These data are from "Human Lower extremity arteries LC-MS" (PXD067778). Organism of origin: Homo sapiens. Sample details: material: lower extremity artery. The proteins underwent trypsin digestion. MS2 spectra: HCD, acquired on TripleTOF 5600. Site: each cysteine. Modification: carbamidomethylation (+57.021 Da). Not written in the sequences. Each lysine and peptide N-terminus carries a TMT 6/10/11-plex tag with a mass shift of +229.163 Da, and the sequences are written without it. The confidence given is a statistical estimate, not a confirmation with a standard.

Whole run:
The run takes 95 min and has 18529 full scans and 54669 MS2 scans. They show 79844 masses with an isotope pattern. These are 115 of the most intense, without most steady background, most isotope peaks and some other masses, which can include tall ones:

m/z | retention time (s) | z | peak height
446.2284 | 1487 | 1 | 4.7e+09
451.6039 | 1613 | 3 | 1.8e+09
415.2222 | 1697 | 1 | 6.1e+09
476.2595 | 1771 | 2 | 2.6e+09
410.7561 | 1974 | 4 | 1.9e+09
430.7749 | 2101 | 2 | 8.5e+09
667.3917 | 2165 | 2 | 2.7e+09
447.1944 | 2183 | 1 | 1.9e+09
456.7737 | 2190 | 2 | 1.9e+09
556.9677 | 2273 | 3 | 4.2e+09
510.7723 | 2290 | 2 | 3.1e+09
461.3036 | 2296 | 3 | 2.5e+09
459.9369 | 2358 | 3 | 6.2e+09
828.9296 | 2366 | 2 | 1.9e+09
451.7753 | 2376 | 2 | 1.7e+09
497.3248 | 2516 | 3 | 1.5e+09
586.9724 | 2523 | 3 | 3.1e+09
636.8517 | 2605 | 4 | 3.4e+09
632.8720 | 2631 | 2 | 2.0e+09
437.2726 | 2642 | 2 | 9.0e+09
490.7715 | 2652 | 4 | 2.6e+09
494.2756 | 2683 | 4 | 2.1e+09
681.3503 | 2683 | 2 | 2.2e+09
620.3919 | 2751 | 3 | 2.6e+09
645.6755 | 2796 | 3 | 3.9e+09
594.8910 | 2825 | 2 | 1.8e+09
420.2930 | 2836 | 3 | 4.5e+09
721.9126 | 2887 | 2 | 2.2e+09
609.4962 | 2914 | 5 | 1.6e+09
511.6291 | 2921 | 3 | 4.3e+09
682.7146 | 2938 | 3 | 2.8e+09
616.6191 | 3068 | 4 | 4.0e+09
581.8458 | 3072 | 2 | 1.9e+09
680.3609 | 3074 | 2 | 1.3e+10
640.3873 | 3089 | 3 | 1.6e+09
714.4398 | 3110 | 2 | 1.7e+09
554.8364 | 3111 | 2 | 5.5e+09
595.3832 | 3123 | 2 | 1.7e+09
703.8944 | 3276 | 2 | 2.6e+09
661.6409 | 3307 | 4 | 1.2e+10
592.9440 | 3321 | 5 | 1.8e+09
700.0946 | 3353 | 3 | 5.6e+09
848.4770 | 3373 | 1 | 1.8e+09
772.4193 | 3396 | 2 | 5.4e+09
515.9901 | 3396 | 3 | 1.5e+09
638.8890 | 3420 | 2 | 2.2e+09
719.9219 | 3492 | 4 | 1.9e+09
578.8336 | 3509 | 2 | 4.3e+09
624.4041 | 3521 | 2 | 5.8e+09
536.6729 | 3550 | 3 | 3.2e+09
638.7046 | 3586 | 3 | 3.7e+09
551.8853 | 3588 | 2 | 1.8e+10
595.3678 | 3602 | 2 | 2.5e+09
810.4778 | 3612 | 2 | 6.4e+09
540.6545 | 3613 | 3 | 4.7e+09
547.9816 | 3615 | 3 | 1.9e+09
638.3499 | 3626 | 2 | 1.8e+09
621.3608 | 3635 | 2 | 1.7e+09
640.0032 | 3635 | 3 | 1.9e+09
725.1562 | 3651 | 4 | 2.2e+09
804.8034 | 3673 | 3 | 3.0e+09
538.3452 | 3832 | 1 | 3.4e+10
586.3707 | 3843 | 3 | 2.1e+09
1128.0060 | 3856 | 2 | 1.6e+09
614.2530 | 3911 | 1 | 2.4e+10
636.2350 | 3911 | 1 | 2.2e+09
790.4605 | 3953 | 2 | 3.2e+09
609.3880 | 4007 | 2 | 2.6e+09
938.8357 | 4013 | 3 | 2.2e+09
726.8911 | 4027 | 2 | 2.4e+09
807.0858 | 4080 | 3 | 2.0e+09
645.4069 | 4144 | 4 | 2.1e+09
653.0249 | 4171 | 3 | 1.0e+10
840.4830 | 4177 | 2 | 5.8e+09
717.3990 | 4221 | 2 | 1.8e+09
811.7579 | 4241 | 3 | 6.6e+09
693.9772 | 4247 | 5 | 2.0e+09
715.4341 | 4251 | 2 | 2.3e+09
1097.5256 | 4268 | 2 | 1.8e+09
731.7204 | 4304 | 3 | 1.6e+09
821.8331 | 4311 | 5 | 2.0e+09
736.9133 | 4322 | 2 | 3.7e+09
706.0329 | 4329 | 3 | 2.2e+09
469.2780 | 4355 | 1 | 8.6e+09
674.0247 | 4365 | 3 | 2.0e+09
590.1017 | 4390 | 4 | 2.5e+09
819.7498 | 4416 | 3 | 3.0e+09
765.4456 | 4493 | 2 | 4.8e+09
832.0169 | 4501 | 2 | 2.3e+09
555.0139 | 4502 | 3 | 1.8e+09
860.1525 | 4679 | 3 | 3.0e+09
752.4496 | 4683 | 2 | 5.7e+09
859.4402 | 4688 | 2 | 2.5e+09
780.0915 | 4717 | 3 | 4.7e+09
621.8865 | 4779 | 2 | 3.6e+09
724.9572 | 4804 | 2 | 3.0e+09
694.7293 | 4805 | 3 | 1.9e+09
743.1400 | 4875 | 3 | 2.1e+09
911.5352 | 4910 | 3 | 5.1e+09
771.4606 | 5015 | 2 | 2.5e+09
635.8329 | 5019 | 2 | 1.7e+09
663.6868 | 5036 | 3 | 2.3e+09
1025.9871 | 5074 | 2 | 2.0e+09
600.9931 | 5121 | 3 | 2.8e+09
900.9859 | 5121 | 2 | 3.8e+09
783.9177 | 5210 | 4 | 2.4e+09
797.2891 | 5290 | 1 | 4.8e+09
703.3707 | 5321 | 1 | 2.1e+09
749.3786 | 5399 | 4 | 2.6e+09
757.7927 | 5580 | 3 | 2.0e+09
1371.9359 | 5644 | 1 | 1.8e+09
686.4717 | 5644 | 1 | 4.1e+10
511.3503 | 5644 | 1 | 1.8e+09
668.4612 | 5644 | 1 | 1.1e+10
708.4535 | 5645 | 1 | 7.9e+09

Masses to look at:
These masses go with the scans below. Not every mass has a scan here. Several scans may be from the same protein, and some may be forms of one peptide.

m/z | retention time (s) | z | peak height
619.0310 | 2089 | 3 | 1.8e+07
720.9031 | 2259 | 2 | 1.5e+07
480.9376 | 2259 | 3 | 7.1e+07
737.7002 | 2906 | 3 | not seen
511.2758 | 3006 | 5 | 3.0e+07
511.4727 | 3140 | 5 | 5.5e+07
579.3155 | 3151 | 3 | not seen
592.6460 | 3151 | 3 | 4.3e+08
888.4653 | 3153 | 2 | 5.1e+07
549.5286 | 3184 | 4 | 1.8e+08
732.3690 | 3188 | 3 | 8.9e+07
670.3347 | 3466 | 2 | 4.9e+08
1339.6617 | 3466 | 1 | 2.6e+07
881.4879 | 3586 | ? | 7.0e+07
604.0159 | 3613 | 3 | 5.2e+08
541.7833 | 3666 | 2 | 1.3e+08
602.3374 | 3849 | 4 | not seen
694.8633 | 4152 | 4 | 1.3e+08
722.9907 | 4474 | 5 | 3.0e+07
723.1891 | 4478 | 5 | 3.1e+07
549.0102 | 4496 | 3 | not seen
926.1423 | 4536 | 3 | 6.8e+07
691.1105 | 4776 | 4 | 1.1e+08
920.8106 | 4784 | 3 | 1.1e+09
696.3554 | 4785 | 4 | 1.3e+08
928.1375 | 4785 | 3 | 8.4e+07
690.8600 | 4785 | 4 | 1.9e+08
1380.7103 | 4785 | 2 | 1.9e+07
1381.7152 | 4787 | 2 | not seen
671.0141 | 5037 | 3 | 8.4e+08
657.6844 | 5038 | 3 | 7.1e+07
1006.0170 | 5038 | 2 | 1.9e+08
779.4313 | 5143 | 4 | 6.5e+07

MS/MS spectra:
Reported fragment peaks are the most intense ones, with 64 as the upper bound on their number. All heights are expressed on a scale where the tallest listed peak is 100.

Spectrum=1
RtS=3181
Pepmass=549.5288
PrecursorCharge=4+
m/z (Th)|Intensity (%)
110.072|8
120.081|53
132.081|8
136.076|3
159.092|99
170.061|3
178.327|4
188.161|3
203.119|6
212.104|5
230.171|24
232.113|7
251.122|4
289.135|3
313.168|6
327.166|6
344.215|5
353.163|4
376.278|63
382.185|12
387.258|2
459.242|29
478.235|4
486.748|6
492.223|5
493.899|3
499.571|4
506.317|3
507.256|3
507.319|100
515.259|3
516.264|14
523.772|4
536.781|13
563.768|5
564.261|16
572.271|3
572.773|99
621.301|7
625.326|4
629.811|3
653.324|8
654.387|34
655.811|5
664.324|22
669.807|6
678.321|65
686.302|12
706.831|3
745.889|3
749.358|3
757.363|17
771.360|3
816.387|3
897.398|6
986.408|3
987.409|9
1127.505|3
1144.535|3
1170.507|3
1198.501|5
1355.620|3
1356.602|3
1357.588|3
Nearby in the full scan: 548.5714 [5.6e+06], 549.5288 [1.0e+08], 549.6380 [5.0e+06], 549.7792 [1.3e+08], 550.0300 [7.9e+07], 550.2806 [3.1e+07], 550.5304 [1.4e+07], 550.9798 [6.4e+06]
Best candidate: NDGHYRGDPNWFMK (99%)
Source protein: Transgelin (TAGLN, Q01995)
Fragment matches: imm H (110.07), imm F (120.08), imm Y (136.08), imm W (159.09), internal PN (212.10), whole tag (230.17), b4 2+ (327.17), b1 (344.22), y1 (376.28), b8 3+ (382.19), b2 (459.24), b6-NH3 2+ (478.24), b6 2+ (486.75), internal YRGD (492.22), y2 (507.32), b7 2+ (515.26), b3 (516.26), b8-H2O 2+ (563.77), b8-NH3 2+ (564.26), b8 2+ (572.77), b9 2+ (621.30), a4 (625.33), b4 (653.32), y3 (654.39), b10-NH3 2+ (669.81), b10 2+ (678.32), b11 2+ (771.36), b5 (816.39), b8-NH3 (1127.51), b8 (1144.54)

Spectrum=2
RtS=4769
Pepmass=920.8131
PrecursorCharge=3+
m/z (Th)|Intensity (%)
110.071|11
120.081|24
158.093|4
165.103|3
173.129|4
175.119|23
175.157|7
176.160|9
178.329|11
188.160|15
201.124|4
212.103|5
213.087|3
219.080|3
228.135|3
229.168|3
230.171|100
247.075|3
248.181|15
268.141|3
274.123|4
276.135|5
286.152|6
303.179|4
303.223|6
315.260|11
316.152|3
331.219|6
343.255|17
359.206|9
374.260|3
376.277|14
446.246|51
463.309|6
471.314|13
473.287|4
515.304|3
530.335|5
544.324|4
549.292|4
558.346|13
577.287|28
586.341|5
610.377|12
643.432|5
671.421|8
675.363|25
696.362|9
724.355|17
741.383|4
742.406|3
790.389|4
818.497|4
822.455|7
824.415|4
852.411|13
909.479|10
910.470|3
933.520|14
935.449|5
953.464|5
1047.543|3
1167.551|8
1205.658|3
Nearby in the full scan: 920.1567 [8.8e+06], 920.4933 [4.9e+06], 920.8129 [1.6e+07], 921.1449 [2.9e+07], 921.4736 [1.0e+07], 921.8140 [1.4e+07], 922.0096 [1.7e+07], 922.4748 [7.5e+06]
Best candidate: TDMFQTVDLFEGKDMAAVQR (99%)
Source protein: Transgelin (TAGLN, Q01995)
Fragment matches: imm F (120.08), y1-NH3 (158.09), y1 (175.12), whole tag (230.17), internal MAA (274.12), y2-NH3 (286.15), y2 (303.18), a1 (303.22), internal TVD (316.15), b1 (331.22), b2 (446.25), y4 (473.29), y5 (544.32), a3 (549.29), b3 (577.29), y6 (675.36), a4 (696.36), b4 (724.36), y7 (790.39), a5 (824.42), b5 (852.41), b6-H2O (935.45), b6 (953.46), b8 (1167.55)

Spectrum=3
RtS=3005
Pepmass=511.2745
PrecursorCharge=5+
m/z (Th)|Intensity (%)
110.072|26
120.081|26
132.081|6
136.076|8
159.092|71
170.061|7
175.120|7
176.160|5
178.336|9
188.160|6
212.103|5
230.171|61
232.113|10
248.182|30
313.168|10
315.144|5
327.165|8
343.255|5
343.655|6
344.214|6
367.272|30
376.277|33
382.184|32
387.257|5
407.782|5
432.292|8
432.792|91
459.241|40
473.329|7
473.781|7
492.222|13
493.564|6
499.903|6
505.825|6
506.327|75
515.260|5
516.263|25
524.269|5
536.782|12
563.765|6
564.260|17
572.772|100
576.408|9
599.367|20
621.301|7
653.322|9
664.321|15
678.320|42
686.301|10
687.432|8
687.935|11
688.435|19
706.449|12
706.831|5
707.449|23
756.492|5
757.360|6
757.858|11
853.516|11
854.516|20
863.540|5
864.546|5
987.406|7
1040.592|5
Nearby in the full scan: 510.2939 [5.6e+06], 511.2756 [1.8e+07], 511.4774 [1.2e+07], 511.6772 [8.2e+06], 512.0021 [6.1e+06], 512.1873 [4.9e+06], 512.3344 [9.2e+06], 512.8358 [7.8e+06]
Relative to scan 1, the neutral mass is about 357.25 Da heavier. Recurring here: that scan's b4, b4 2+, b7 2+, b8 2+, b8 3+, b9 2+, b10 2+ and y1.
Best candidate: NDGHYRGDPNWFMKK (99%)
Source protein: Transgelin (TAGLN, Q01995)
Fragment matches: imm H (110.07), imm F (120.08), imm Y (136.08), imm W (159.09), internal PN (212.10), whole tag (230.17), b4 2+ (327.17), b1 (344.21), y2 2+ (367.27), y1 (376.28), b8 3+ (382.18), y3 2+ (432.79), b2 (459.24), internal YRGD (492.22), y4 2+ (506.33), b7 2+ (515.26), b3 (516.26), b8-H2O 2+ (563.77), b8-NH3 2+ (564.26), b8 2+ (572.77), y5 2+ (599.37), b9 2+ (621.30), b4 (653.32), b10 2+ (678.32)

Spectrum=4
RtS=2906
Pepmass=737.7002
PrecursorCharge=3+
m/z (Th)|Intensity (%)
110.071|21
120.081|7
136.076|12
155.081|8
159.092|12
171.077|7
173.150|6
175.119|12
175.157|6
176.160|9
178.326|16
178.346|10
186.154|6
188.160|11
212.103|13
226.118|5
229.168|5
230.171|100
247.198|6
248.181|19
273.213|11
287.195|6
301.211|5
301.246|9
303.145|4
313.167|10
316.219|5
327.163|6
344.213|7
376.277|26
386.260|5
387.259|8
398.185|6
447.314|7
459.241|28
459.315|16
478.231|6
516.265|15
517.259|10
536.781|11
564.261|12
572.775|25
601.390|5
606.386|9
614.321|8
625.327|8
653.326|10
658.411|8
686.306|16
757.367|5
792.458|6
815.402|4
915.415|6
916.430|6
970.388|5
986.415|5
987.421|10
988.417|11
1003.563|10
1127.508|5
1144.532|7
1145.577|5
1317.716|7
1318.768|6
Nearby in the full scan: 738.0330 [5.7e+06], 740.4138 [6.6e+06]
Compared with scan 1, the neutral mass is about 15.99 Da heavier. Recurring here: that scan's b1, b2, b3, b4, b4 2+, b8, b8 2+ and y1.
Best candidate: NDGHYRGDPNWFM[+15.9949]K (90%)
Source protein: Transgelin (TAGLN, Q01995)
Fragment matches: imm H (110.07), imm F (120.08), imm Y (136.08), imm W (159.09), whole tag (230.17), a1 (316.22), b4 2+ (327.16), b1 (344.21), y1 (376.28), internal PNW (398.19), b2 (459.24), y2-CH4SO (459.32), b6-NH3 2+ (478.23), b3 (516.27), b8-NH3 2+ (564.26), b8 2+ (572.78), y3-CH4SO (606.39), a4 (625.33), b4 (653.33), y4-CH4SO (792.46), y6-CH4SO (1003.56), b8-NH3 (1127.51), b8 (1144.53)

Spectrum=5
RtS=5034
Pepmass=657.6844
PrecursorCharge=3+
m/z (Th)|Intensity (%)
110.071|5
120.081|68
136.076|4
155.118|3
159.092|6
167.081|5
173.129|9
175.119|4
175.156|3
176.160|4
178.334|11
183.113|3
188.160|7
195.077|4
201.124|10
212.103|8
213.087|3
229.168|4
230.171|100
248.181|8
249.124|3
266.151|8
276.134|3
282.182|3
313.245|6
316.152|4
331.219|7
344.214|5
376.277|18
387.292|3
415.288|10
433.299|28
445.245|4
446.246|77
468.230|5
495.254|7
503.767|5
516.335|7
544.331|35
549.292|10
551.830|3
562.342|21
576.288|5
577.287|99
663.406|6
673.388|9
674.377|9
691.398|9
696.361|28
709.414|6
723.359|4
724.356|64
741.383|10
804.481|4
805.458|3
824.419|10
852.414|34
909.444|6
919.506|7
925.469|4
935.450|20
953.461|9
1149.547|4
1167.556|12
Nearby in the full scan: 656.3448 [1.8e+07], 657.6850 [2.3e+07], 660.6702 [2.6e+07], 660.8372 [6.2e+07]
Best candidate: no peptide assigned

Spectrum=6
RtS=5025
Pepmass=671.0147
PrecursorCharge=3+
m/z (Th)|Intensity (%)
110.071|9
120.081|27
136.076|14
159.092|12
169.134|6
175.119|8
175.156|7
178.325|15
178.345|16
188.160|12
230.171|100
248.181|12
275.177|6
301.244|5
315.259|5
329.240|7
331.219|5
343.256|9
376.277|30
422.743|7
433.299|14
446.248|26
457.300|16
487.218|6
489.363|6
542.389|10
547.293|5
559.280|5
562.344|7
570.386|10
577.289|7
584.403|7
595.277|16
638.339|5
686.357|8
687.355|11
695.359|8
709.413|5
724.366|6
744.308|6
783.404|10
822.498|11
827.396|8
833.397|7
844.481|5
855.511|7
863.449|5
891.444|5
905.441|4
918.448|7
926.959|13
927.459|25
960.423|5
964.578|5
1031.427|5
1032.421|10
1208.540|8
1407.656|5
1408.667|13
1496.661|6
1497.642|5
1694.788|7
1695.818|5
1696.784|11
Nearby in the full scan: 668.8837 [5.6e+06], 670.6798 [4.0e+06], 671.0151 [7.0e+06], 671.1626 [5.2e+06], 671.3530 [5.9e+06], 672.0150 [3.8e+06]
Against scan 2, this peptide measures about 749.40 Da lighter. Shared peaks include that scan's b1, b2, b3 and b4.
Best candidate: TDMFQTVDLFEGK with a sodium ion in place of a proton (+21.982 Da); the site is not settled (90%)
Source protein: Transgelin (TAGLN, Q01995)
Fragment matches: imm F (120.08), whole tag (230.17), b1 (331.22), y1 (376.28), y2 (433.30), b2 (446.25), b3-H2O (559.28), y3 (562.34), b3 (577.29), y4 (709.41), b4 (724.37), y11 2+ (783.40), y5 (822.50)

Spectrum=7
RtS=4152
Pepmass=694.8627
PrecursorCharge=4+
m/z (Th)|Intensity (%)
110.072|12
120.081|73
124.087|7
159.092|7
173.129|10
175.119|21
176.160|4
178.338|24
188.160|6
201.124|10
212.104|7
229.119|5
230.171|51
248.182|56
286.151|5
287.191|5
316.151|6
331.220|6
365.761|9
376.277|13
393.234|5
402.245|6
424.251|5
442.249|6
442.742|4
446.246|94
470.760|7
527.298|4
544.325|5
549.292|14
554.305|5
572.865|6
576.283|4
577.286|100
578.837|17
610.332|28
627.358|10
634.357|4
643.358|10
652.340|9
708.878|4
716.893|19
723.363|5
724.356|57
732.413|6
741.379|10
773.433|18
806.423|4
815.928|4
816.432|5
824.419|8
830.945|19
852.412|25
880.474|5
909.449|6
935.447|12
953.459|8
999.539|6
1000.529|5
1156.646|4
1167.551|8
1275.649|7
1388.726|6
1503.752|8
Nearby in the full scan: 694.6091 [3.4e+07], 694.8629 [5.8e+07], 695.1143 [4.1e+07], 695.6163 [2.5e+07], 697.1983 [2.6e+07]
Against scan 2, the neutral mass is about 16.00 Da heavier. Recurring here: scan 2's b2, b3, b4, b5, b6, b8, y1 and y5.
Best candidate: TDMFQTVDLFEGKDM[+15.9949]AAVQR (90%)
Source protein: Transgelin (TAGLN, Q01995)
Fragment matches: imm F (120.08), internal TV-CO (173.13), y1 (175.12), internal TV (201.12), internal DL (229.12), whole tag (230.17), y2-NH3 (286.15), internal TVD (316.15), b1 (331.22), y3 (402.25), b2 (446.25), y5-NH3 (527.30), y5 (544.33), a3 (549.29), b3 (577.29), y6-CH4SO (627.36), b4 (724.36), a5 (824.42), b5 (852.41), b6-H2O (935.45), b6 (953.46), b8 (1167.55)

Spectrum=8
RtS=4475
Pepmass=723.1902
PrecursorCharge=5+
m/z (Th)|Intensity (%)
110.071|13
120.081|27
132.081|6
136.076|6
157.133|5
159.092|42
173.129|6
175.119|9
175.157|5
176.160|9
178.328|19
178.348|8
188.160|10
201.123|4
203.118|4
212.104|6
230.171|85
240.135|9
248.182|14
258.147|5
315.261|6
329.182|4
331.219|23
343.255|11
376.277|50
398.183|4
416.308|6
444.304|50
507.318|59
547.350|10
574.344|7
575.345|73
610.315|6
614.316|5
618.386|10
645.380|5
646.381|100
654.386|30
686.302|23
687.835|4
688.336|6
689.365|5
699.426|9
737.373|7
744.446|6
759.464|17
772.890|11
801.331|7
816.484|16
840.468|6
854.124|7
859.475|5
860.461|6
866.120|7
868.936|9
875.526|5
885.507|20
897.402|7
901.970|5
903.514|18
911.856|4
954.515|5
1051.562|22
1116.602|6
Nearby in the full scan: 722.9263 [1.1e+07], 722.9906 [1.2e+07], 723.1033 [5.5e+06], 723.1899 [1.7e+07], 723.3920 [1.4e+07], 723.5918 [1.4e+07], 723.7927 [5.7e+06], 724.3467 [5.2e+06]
Best candidate: TLMALGSLAVTKN[+0.9840]DGHYRGDPNWFMK isolated at M+1 (80%) / TLMALGSLAVTKNDGHYRGDPNWFMK isolated at M+2 (10%)
Deamidation and a 13C precursor both add about 1 Da.
Source protein: Transgelin (TAGLN, Q01995)
Fragment matches, taking the likeliest candidate: imm H (110.07), imm F (120.08), imm Y (136.08), imm W (159.09), internal SL-CO (173.13), internal SL (201.12), internal PN (212.10), whole tag (230.17), internal LGS-H2O (240.14), internal LGS (258.15), internal ALGS (329.18), b1 (331.22), y1 (376.28), internal PNW (398.18), a2 (416.31), b2 (444.30), y2 (507.32), a3 (547.35), internal TKN[+0.9840] (574.34), b3 (575.35), a4 (618.39), b4 (646.38), y3 (654.39), internal TKN[+0.9840]D (689.37), b5 (759.46), b6 (816.48), y4 (840.47), b20 3+ (854.12), y12 2+ (868.94), a7 (875.53), b7-H2O (885.51), b7 (903.51), y5 (954.52), y6 (1051.56), b17 2+ (1116.60)

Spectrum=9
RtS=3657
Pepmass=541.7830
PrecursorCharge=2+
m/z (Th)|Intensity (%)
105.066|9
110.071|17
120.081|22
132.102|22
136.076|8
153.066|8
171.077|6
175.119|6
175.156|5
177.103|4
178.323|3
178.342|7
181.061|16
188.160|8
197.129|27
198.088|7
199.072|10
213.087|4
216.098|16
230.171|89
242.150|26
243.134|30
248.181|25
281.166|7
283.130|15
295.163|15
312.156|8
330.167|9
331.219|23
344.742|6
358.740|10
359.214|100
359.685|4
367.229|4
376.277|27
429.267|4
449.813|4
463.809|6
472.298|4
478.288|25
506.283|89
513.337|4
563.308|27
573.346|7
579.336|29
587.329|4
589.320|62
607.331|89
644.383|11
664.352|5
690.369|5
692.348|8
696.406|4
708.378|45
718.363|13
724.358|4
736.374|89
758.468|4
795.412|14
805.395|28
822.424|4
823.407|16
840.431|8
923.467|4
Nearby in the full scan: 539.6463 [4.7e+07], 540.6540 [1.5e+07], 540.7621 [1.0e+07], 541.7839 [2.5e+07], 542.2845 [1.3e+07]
Best candidate: EFTESQL (99%)
Source protein: Transgelin (TAGLN, Q01995)
Fragment matches: imm F (120.08), y1 (132.10), internal SQ-H2O (198.09), internal SQ (216.10), whole tag (230.17), y2-H2O (242.15), y2-NH3 (243.13), y3-NH3 (330.17), a1 (331.22), b1 (359.21), a2 (478.29), b2 (506.28), a3 (579.34), b3-H2O (589.32), b3 (607.33), a4 (708.38), b4-H2O (718.36), y6 (724.36), b4 (736.37), a5 (795.41), b5-H2O (805.40), b5 (823.41)

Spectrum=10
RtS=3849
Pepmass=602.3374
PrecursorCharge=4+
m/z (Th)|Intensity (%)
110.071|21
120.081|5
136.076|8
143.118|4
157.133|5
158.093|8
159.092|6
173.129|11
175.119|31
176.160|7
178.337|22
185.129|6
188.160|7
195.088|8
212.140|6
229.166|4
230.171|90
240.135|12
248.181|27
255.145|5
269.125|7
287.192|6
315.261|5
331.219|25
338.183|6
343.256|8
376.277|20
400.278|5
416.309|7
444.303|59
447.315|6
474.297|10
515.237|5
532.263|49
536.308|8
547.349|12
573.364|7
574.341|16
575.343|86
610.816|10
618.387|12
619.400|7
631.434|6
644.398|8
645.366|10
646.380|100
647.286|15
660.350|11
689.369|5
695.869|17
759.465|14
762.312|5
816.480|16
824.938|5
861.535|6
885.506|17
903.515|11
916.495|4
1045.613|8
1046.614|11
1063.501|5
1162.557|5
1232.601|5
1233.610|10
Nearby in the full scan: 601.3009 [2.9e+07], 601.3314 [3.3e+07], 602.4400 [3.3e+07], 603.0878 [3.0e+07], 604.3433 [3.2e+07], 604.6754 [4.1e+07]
Best candidate: TLMALGSLAVTKN[+0.9840]DGHYR (99%)
Source protein: Transgelin (TAGLN, Q01995)
Fragment matches: imm H (110.07), imm Y (136.08), internal AL-CO (157.13), y1-NH3 (158.09), y1 (175.12), internal AL (185.13), internal GH (195.09), whole tag (230.17), b1 (331.22), y2 (338.18), a2 (416.31), b2 (444.30), y4-NH3 (515.24), y4 (532.26), a3 (547.35), internal TKN[+0.9840] (574.34), b3 (575.34), y8 2+ (610.82), a4 (618.39), b4 (646.38), y5 (647.29), y9 2+ (660.35), internal TKN[+0.9840]D (689.37), y10 2+ (695.87), b5 (759.47), y6 (762.31), b6 (816.48), b7-H2O (885.51), b7 (903.52), y15 2+ (916.50)

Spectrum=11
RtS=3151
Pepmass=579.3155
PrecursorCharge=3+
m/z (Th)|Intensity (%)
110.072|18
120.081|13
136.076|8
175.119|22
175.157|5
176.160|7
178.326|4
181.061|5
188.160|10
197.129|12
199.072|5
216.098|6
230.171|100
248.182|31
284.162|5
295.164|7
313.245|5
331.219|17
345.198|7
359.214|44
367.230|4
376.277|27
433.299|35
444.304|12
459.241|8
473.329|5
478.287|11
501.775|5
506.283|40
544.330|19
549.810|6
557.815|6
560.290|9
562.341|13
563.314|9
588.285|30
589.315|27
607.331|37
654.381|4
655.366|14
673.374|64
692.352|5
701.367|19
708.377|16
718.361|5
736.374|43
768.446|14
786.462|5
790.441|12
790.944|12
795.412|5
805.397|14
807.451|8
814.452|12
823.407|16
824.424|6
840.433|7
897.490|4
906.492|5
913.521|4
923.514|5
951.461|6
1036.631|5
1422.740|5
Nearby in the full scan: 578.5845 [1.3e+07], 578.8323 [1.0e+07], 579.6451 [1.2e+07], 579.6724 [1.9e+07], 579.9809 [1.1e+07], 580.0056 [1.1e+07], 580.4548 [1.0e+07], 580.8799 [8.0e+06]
Against scan 9, the neutral mass is about 653.37 Da heavier. The peaks in common include that scan's b1, b2, b3, b4 and b5.
Best candidate: EFTESQLQE[-18.0106]GK (65%)
Source protein: Transgelin (TAGLN, Q01995), if the peptide is right
Fragment matches: imm F (120.08), internal SQ (216.10), whole tag (230.17), a1 (331.22), b1 (359.21), y1 (376.28), y2 (433.30), a2 (478.29), b2 (506.28), y3 (544.33), b3-H2O (589.32), b3 (607.33), y4-H2O (654.38), y4-NH3 (655.37), a4 (708.38), b4-H2O (718.36), b4 (736.37), y5-NH3 (768.45), a5 (795.41), b5-H2O (805.40), b5 (823.41), b6 (951.46)

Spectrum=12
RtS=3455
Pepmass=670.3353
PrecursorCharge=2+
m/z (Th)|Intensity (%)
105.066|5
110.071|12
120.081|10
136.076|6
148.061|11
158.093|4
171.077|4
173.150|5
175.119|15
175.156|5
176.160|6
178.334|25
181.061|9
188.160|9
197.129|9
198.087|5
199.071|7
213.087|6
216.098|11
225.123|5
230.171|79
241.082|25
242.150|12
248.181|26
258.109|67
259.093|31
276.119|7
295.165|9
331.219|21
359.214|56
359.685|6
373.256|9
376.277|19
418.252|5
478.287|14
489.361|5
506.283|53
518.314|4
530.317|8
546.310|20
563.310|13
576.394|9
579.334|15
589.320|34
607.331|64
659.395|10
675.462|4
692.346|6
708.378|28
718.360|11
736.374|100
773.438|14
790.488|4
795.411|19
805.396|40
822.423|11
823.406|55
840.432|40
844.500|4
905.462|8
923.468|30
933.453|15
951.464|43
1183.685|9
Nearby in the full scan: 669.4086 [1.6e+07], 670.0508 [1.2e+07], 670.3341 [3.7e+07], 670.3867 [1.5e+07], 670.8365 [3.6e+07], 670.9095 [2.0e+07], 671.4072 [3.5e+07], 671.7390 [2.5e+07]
Relative to scan 9, this peptide measures about 257.10 Da heavier. Recurring here: that scan's b1, b2, b3, b4 and b5.
Best candidate: EFTESQLQE (99%)
Source protein: Transgelin (TAGLN, Q01995)
Fragment matches: imm F (120.08), y1 (148.06), internal SQ-H2O (198.09), internal SQ (216.10), whole tag (230.17), internal QL (242.15), y2-H2O (258.11), y2-NH3 (259.09), y2 (276.12), a1 (331.22), b1 (359.21), a2 (478.29), b2 (506.28), a3 (579.33), b3-H2O (589.32), b3 (607.33), a4 (708.38), b4-H2O (718.36), b4 (736.37), a5 (795.41), b5-H2O (805.40), b5 (823.41), a6 (923.47), b6-H2O (933.45), b6 (951.46)

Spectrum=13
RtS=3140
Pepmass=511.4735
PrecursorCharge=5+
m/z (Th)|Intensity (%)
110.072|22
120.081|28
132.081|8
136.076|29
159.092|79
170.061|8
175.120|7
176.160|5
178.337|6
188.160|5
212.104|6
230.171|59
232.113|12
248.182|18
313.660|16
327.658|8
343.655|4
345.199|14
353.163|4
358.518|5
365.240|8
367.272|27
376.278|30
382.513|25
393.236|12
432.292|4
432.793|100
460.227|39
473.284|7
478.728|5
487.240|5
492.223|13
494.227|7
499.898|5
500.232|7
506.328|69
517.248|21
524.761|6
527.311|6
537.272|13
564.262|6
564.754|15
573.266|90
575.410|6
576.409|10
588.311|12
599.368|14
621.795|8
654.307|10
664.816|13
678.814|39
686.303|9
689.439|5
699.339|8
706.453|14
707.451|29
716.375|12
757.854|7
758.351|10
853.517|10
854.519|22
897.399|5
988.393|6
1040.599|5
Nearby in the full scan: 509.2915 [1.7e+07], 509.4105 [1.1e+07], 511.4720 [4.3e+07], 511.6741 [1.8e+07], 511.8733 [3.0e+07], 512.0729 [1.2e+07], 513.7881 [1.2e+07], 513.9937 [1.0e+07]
Against scan 3, the neutral mass is about 0.99 Da heavier. Shared peaks include that scan's y1, y2 2+, y3 2+, y4 2+ and y5 2+. Shifted by that mass, divided by the ion's charge: that scan's b2 to 460.23, b3 to 517.25, b4 to 654.31, b4 2+ to 327.66, b8 2+ to 573.27.
Best candidate: N[+0.9840]DGHYRGDPNWFMKK (99%)
Source protein: Transgelin (TAGLN, Q01995)
Fragment matches: imm H (110.07), imm F (120.08), imm Y (136.08), imm W (159.09), internal PN (212.10), whole tag (230.17), b4 2+ (327.66), b1 (345.20), y2 2+ (367.27), y1 (376.28), b8 3+ (382.51), y3 2+ (432.79), b2 (460.23), b6-NH3 2+ (478.73), b6 2+ (487.24), internal YRGD (492.22), y4 2+ (506.33), b3 (517.25), b8-H2O 2+ (564.26), b8-NH3 2+ (564.75), b8 2+ (573.27), y5 2+ (599.37), b9 2+ (621.80), b4 (654.31), b10 2+ (678.81)

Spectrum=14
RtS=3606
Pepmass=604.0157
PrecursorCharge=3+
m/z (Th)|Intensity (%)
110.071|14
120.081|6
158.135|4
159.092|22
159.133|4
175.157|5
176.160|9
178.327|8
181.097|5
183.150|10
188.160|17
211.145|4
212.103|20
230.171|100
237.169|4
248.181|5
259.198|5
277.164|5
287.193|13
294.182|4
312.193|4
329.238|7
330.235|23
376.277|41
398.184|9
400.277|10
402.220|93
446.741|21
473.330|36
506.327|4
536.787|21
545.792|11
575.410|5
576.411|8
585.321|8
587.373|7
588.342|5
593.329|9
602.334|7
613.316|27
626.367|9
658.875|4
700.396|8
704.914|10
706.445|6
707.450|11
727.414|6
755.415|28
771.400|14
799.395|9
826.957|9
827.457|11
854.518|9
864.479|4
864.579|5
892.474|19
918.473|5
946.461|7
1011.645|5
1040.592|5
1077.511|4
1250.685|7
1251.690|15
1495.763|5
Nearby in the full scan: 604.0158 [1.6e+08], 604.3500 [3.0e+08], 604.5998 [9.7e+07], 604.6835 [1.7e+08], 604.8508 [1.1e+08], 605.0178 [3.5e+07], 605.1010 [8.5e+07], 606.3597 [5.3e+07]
Best candidate: GDPNWFMKK (99%)
Source protein: Transgelin (TAGLN, Q01995)
Fragment matches: imm F (120.08), imm W (159.09), whole tag (230.17), a1 (259.20), b1 (287.19), y1 (376.28), internal PNW (398.18), b2 (402.22), y4 2+ (506.33), a4 (585.32), b4 (613.32), y7 2+ (704.91), a5 (771.40), b5 (799.40), y3 (864.58), a6 (918.47), b6 (946.46), y4 (1011.65), b7 (1077.51)

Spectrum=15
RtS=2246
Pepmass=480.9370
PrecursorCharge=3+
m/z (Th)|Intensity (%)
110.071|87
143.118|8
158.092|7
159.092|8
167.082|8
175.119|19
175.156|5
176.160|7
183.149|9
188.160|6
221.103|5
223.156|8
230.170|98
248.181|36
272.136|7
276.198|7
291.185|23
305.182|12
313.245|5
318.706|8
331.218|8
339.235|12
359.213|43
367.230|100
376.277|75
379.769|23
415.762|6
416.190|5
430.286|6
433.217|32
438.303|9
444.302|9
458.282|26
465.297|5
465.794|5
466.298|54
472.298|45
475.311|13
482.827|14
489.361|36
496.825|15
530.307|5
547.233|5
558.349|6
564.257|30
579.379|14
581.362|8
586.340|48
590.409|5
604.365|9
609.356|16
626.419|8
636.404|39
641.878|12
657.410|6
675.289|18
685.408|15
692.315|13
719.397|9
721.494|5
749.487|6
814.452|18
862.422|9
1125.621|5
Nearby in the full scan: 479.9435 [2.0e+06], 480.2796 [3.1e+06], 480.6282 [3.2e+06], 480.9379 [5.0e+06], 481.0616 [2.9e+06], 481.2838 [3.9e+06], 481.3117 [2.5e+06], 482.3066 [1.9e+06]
Best candidate: HVIGLQMGSNR (99%)
Source protein: Transgelin (TAGLN, Q01995)
Fragment matches: imm H (110.07), y1-NH3 (158.09), y1 (175.12), whole tag (230.17), y2-NH3 (272.14), b4 2+ (318.71), a1 (339.24), b1 (367.23), y4-NH3 (416.19), y4 (433.22), a2 (438.30), b2 (466.30), y5-NH3 (547.23), y5 (564.26), b3 (579.38), b4 (636.40), y6-NH3 (675.29), y6 (692.32), a5 (721.49), b5 (749.49), y8 (862.42)

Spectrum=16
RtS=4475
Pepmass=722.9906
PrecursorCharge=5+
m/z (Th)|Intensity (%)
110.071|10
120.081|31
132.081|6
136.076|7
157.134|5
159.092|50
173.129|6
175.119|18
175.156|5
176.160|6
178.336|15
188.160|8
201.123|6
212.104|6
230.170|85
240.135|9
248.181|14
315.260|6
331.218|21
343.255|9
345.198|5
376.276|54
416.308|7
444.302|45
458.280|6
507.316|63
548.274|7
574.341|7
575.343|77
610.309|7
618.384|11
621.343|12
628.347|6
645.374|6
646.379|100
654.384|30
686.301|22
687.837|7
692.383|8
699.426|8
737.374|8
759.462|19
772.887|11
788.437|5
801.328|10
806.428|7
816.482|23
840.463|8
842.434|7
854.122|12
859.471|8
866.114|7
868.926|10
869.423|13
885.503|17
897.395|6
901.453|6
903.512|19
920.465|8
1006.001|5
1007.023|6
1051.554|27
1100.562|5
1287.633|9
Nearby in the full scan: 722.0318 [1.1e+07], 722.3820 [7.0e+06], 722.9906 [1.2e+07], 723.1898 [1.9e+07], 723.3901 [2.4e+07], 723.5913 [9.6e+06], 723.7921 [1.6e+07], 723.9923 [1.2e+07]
Best candidate: TLMALGSLAVTKN[+0.9840]DGHYRGDPNWFMK (45%) / TLMALGSLAVTKNDGHYRGDPNWFMK isolated at M+1 (25%)
Deamidation and a 13C precursor both add about 1 Da.
Source protein: Transgelin (TAGLN, Q01995), if the peptide is right
Fragment matches, taking the likeliest candidate: imm H (110.07), imm F (120.08), imm Y (136.08), imm W (159.09), internal SL-CO (173.13), internal SL (201.12), internal PN (212.10), whole tag (230.17), b1 (331.22), y1 (376.28), a2 (416.31), b2 (444.30), y2 (507.32), internal TKN[+0.9840] (574.34), b3 (575.34), a4 (618.38), b4 (646.38), y3 (654.38), b5 (759.46), b6 (816.48), y4 (840.46), b20 3+ (854.12), y12 2+ (868.93), y12 2+ M+1 (869.42), b7-H2O (885.50), b7 (903.51), y6 (1051.55)

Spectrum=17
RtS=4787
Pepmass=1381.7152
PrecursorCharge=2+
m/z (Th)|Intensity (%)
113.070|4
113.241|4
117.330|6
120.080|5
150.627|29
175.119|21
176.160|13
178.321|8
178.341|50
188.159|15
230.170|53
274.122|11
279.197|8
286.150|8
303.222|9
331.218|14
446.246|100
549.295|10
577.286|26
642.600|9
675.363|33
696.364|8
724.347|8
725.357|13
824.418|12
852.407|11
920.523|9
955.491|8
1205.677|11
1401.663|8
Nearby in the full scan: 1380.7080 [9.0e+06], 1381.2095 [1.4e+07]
Best candidate: TDMFQTVDLFEGKDMAAVQR isolated at M+2 (90%)
Source protein: Transgelin (TAGLN, Q01995)
Fragment matches: imm F (120.08), y1 (175.12), whole tag (230.17), internal MAA (274.12), y2-NH3 (286.15), a1 (303.22), b1 (331.22), b2 (446.25), a3 (549.30), b3 (577.29), y6 (675.36), b4 (724.35), a5 (824.42), b5 (852.41)

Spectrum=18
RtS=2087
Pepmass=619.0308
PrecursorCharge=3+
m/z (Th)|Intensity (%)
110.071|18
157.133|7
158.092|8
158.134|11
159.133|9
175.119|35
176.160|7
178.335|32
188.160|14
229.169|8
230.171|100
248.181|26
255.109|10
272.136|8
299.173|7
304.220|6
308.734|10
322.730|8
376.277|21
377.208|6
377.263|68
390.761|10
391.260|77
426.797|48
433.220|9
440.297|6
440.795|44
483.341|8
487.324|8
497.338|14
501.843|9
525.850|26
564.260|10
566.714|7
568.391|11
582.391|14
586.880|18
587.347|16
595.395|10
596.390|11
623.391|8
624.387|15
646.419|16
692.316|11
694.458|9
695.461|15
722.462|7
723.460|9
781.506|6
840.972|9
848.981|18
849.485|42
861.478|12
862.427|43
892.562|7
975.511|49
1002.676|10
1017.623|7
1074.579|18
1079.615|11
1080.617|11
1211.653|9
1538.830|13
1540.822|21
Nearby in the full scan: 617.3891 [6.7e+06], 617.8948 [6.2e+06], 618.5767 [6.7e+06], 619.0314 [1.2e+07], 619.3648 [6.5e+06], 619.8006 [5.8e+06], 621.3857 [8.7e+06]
Relative to scan 15, the neutral mass is about 414.28 Da heavier. Recurring here: that scan's y1, y4, y5, y6 and y8. Moved by the same mass, divided by the ion's charge: scan 15's b1 to 781.51 (b3 here), b4 2+ to 525.85 (b6 2+ here).
Best candidate: GKHVIGLQMGSNR (99%)
Source protein: Transgelin (TAGLN, Q01995)
Fragment matches: imm H (110.07), y1-NH3 (158.09), y1 (175.12), whole tag (230.17), y2-NH3 (272.14), internal GLQ (299.17), b2 2+ (322.73), b3 2+ (391.26), y4 (433.22), b4 2+ (440.80), b5 2+ (497.34), b6 2+ (525.85), y5 (564.26), b7 2+ (582.39), b8 2+ (646.42), y6 (692.32), b3 (781.51), y8 (862.43), y9 (975.51), y10 (1074.58), y11 (1211.65)

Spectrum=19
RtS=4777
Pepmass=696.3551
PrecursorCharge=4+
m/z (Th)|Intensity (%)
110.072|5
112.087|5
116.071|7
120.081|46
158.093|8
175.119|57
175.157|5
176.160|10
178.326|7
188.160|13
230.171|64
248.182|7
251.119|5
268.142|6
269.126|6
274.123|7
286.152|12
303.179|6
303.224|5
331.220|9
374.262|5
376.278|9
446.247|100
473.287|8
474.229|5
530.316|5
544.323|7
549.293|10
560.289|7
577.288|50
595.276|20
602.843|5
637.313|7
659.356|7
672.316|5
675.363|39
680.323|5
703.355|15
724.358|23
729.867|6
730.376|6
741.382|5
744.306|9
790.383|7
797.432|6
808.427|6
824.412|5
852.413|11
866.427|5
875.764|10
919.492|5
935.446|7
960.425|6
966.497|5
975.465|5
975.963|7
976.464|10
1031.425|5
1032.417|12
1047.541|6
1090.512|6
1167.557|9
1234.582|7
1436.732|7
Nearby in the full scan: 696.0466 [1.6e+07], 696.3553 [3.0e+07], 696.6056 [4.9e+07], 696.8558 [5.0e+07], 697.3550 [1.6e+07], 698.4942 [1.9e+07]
Against scan 2, the neutral mass is about 21.97 Da heavier. Recurring here: scan 2's b3, b4, b5, y1, y2, y4, y5 and y6.
Best candidate: TDMFQTVDLFEGKDMAAVQR + a sodium ion in place of a proton (+21.982 Da) (site open) (90%)
Source protein: Transgelin (TAGLN, Q01995)
Fragment matches: imm R-NH3 (112.09), imm F (120.08), y1-NH3 (158.09), y1 (175.12), whole tag (230.17), internal MAA (274.12), y2-NH3 (286.15), y2 (303.18), a1 (303.22), b1 (331.22), b2 (446.25), y4 (473.29), internal GKD (530.32), y5 (544.32), a3 (549.29), b3 (577.29), y9 2+ (602.84), internal EGKD (659.36), y6 (675.36), b4 (724.36), y12 2+ (797.43), b5 (852.41), b6-H2O (935.45)

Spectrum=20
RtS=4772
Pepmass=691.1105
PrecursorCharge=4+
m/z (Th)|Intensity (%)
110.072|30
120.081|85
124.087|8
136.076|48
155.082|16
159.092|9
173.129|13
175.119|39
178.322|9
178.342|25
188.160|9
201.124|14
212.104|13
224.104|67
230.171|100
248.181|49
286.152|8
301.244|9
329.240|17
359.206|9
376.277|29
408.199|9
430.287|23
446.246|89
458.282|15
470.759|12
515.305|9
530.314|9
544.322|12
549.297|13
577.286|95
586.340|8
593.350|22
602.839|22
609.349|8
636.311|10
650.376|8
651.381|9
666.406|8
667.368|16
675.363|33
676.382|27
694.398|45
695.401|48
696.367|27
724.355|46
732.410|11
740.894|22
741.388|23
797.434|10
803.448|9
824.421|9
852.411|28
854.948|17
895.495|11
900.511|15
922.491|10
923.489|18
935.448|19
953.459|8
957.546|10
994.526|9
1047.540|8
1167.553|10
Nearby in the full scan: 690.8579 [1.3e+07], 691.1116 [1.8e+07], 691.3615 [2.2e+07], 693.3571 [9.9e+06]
Best candidate: TDMFQTVDLFEGKDMAAVQR isolated at M+1 (99%)
Source protein: Transgelin (TAGLN, Q01995)
Fragment matches: imm F (120.08), y1 (175.12), whole tag (230.17), y2-NH3 (286.15), b2 (446.25), internal GKD (530.31), y5 (544.32), a3 (549.30), b3 (577.29), y9 2+ (602.84), y10 2+ (667.37), y6 (675.36), b4 (724.36), y11 2+ (740.89), y12 2+ (797.43), a5 (824.42), b5 (852.41), y13 2+ (854.95), b6-H2O (935.45), b6 (953.46), b8 (1167.55)

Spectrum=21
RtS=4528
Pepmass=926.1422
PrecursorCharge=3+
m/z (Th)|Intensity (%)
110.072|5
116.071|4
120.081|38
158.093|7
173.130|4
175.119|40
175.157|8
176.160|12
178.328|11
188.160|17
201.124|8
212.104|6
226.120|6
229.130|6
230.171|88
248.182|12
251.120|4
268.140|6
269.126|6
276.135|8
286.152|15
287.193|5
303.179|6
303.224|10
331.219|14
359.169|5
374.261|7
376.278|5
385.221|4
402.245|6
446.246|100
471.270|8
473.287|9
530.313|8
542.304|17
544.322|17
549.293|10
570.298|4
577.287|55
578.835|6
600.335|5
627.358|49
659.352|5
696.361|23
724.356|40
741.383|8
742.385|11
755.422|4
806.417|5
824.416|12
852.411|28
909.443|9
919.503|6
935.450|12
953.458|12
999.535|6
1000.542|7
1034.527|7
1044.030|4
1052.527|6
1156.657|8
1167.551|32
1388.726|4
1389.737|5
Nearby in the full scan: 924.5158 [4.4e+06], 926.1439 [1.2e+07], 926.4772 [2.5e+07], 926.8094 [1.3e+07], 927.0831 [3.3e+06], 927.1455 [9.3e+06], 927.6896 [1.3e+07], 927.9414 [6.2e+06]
The same neutral mass as scan 7, in a different charge state, but 6 min later. Recurring here: scan 7's b3, b4, b5, b6, b8, y1, y3 and y5.
Best candidate: TDMFQTVDLFEGKDM[+15.9949]AAVQR (98%)
Source protein: Transgelin (TAGLN, Q01995)
Fragment matches: imm F (120.08), y1-NH3 (158.09), internal TV-CO (173.13), y1 (175.12), internal TV (201.12), whole tag (230.17), internal FQ (276.14), y2-NH3 (286.15), y2 (303.18), a1 (303.22), b1 (331.22), y3-NH3 (385.22), y3 (402.25), b2 (446.25), y4 (473.29), internal GKD (530.31), y5 (544.32), a3 (549.29), b3 (577.29), y6-CH4SO (627.36), a4 (696.36), b4 (724.36), y7-CH4SO (742.39), a5 (824.42), b5 (852.41), b6-H2O (935.45), b6 (953.46), b7-H2O (1034.53), b7 (1052.53), b8 (1167.55)

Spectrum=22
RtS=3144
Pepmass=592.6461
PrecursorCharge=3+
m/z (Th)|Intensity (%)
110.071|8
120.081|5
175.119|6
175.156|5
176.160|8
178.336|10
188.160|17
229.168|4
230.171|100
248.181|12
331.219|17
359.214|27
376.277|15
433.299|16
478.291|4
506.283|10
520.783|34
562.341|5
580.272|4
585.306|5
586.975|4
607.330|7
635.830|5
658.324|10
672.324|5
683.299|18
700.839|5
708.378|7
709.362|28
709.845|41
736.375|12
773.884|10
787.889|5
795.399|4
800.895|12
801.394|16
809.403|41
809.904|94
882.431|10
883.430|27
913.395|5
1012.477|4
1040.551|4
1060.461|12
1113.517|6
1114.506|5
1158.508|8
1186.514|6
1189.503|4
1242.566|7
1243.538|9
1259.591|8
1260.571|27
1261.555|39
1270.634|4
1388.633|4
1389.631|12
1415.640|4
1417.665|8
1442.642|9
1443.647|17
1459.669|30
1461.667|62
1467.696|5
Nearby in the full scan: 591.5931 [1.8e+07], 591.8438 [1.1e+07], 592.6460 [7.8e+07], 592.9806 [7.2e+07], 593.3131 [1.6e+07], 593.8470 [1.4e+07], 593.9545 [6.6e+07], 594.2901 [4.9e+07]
Compared with scan 12, the neutral mass is about 436.26 Da heavier. Shared peaks include that scan's b1, b2, b3 and b4.
Best candidate: EFTESQLQEGK with a sodium ion in place of a proton (+21.982 Da); the site is not settled (90%)
Source protein: Transgelin (TAGLN, Q01995)
Fragment matches: imm F (120.08), whole tag (230.17), a1 (331.22), b1 (359.21), y1 (376.28), y2 (433.30), a2 (478.29), b2 (506.28), y7 2+ (520.78), y8 2+ (585.31), precursor-NH3 3+ (586.98), b3 (607.33), y9 2+ (635.83), a4 (708.38), y10 2+ (709.36), b4 (736.38), y7 (1040.55)

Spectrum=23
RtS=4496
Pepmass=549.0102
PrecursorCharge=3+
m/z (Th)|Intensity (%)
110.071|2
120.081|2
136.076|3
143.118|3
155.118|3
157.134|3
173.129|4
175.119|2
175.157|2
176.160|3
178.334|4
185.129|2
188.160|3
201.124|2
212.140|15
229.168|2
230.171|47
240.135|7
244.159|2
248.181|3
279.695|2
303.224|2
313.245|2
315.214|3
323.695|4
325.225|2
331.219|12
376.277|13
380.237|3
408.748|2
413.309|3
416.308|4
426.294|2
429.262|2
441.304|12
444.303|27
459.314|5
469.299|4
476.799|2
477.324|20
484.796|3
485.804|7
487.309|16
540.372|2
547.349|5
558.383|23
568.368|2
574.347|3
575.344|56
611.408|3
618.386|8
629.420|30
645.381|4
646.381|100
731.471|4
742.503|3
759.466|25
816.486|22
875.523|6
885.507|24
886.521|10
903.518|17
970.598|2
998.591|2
Compared with scan 10, the neutral mass is about 761.31 Da lighter. Shared peaks include that scan's b1, b2, b3, b4, b5, b6 and b7. Moved by the same mass, divided by the ion's charge: that scan's y9 2+ to 279.70 (y3 2+ here), y10 2+ to 315.21 (y4 2+ here).
Best candidate: TLMALGSLAVT[-18.0106]K (85%)
Source protein: Transgelin (TAGLN, Q01995)
Fragment matches: internal AL-CO (157.13), internal SL-CO (173.13), internal AL (185.13), internal SL (201.12), whole tag (230.17), y3 2+ (279.70), a1 (303.22), y4 2+ (315.21), b1 (331.22), y1 (376.28), a2 (416.31), b2-H2O (426.29), y2-H2O (441.30), b2 (444.30), y2 (459.31), y3-H2O (540.37), a3 (547.35), y3 (558.38), b3 (575.34), y4-H2O (611.41), a4 (618.39), y4 (629.42), b4 (646.38), a5 (731.47), y5 (742.50), b5 (759.47), b6 (816.49), a7 (875.52), b7-H2O (885.51), b7 (903.52), b8-H2O (998.59)

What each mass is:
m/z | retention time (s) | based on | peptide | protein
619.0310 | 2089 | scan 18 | GKHVIGLQMGSNR | TAGLN
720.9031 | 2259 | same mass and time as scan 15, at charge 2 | HVIGLQMGSNR | TAGLN
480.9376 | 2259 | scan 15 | HVIGLQMGSNR | TAGLN
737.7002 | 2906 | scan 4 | NDGHYRGDPNWFM[+15.9949]K | TAGLN
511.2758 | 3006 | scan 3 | NDGHYRGDPNWFMKK | TAGLN
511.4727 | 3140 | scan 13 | N[+0.9840]DGHYRGDPNWFMKK | TAGLN
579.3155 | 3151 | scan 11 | EFTESQLQE[-18.0106]GK (uncertain) | TAGLN, if the peptide is right
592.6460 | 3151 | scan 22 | EFTESQLQEGK plus a sodium ion in place of a proton (+21.982 Da), site not determined | TAGLN
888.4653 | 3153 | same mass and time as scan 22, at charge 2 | EFTESQLQEGK with a sodium ion in place of a proton (+21.982 Da); the site is not settled | TAGLN
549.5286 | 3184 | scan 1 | NDGHYRGDPNWFMK | TAGLN
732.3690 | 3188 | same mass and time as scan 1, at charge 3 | NDGHYRGDPNWFMK | TAGLN
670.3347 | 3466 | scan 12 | EFTESQLQE | TAGLN
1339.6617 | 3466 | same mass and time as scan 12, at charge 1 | EFTESQLQE | TAGLN
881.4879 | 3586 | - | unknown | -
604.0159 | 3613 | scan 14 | GDPNWFMKK | TAGLN
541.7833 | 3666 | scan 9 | EFTESQL | TAGLN
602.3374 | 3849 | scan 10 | TLMALGSLAVTKN[+0.9840]DGHYR | TAGLN
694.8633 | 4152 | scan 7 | TDMFQTVDLFEGKDM[+15.9949]AAVQR | TAGLN
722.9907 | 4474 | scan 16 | TLMALGSLAVTKN[+0.9840]DGHYRGDPNWFMK (only a guess) | TAGLN, if the peptide is right
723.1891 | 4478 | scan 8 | TLMALGSLAVTKN[+0.9840]DGHYRGDPNWFMK isolated at M+1 (uncertain) | TAGLN
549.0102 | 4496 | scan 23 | TLMALGSLAVT[-18.0106]K | TAGLN
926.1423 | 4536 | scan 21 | TDMFQTVDLFEGKDM[+15.9949]AAVQR | TAGLN
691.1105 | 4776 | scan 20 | TDMFQTVDLFEGKDMAAVQR isolated at M+1 | TAGLN
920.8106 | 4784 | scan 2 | TDMFQTVDLFEGKDMAAVQR | TAGLN
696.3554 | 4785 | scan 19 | TDMFQTVDLFEGKDMAAVQR with a sodium ion in place of a proton (+21.982 Da); the site is not settled | TAGLN
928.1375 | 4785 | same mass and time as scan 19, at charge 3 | TDMFQTVDLFEGKDMAAVQR, carrying a sodium ion in place of a proton (+21.982 Da) at an undetermined site | TAGLN
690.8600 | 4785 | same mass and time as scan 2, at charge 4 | TDMFQTVDLFEGKDMAAVQR | TAGLN
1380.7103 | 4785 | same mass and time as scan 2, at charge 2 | TDMFQTVDLFEGKDMAAVQR | TAGLN
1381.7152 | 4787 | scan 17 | TDMFQTVDLFEGKDMAAVQR isolated at M+2 | TAGLN
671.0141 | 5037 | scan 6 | TDMFQTVDLFEGK plus a sodium ion in place of a proton (+21.982 Da), site not determined | TAGLN
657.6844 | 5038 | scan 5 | unknown | -
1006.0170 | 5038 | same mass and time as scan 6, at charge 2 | TDMFQTVDLFEGK with a sodium ion in place of a proton (+21.982 Da) (unlocalised) | TAGLN
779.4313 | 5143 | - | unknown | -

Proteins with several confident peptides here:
- Scans 1, 2, 3, 4, 6, 7, 8, 9, 10, 12, 13, 14, 15, 17, 18, 19, 20, 21, 22 and 23: 13 peptides of Transgelin (TAGLN, Q01995). These scans cover residues 109-155 and 162-183 of its 201 residues. Scans 11 and 16 may belong here too.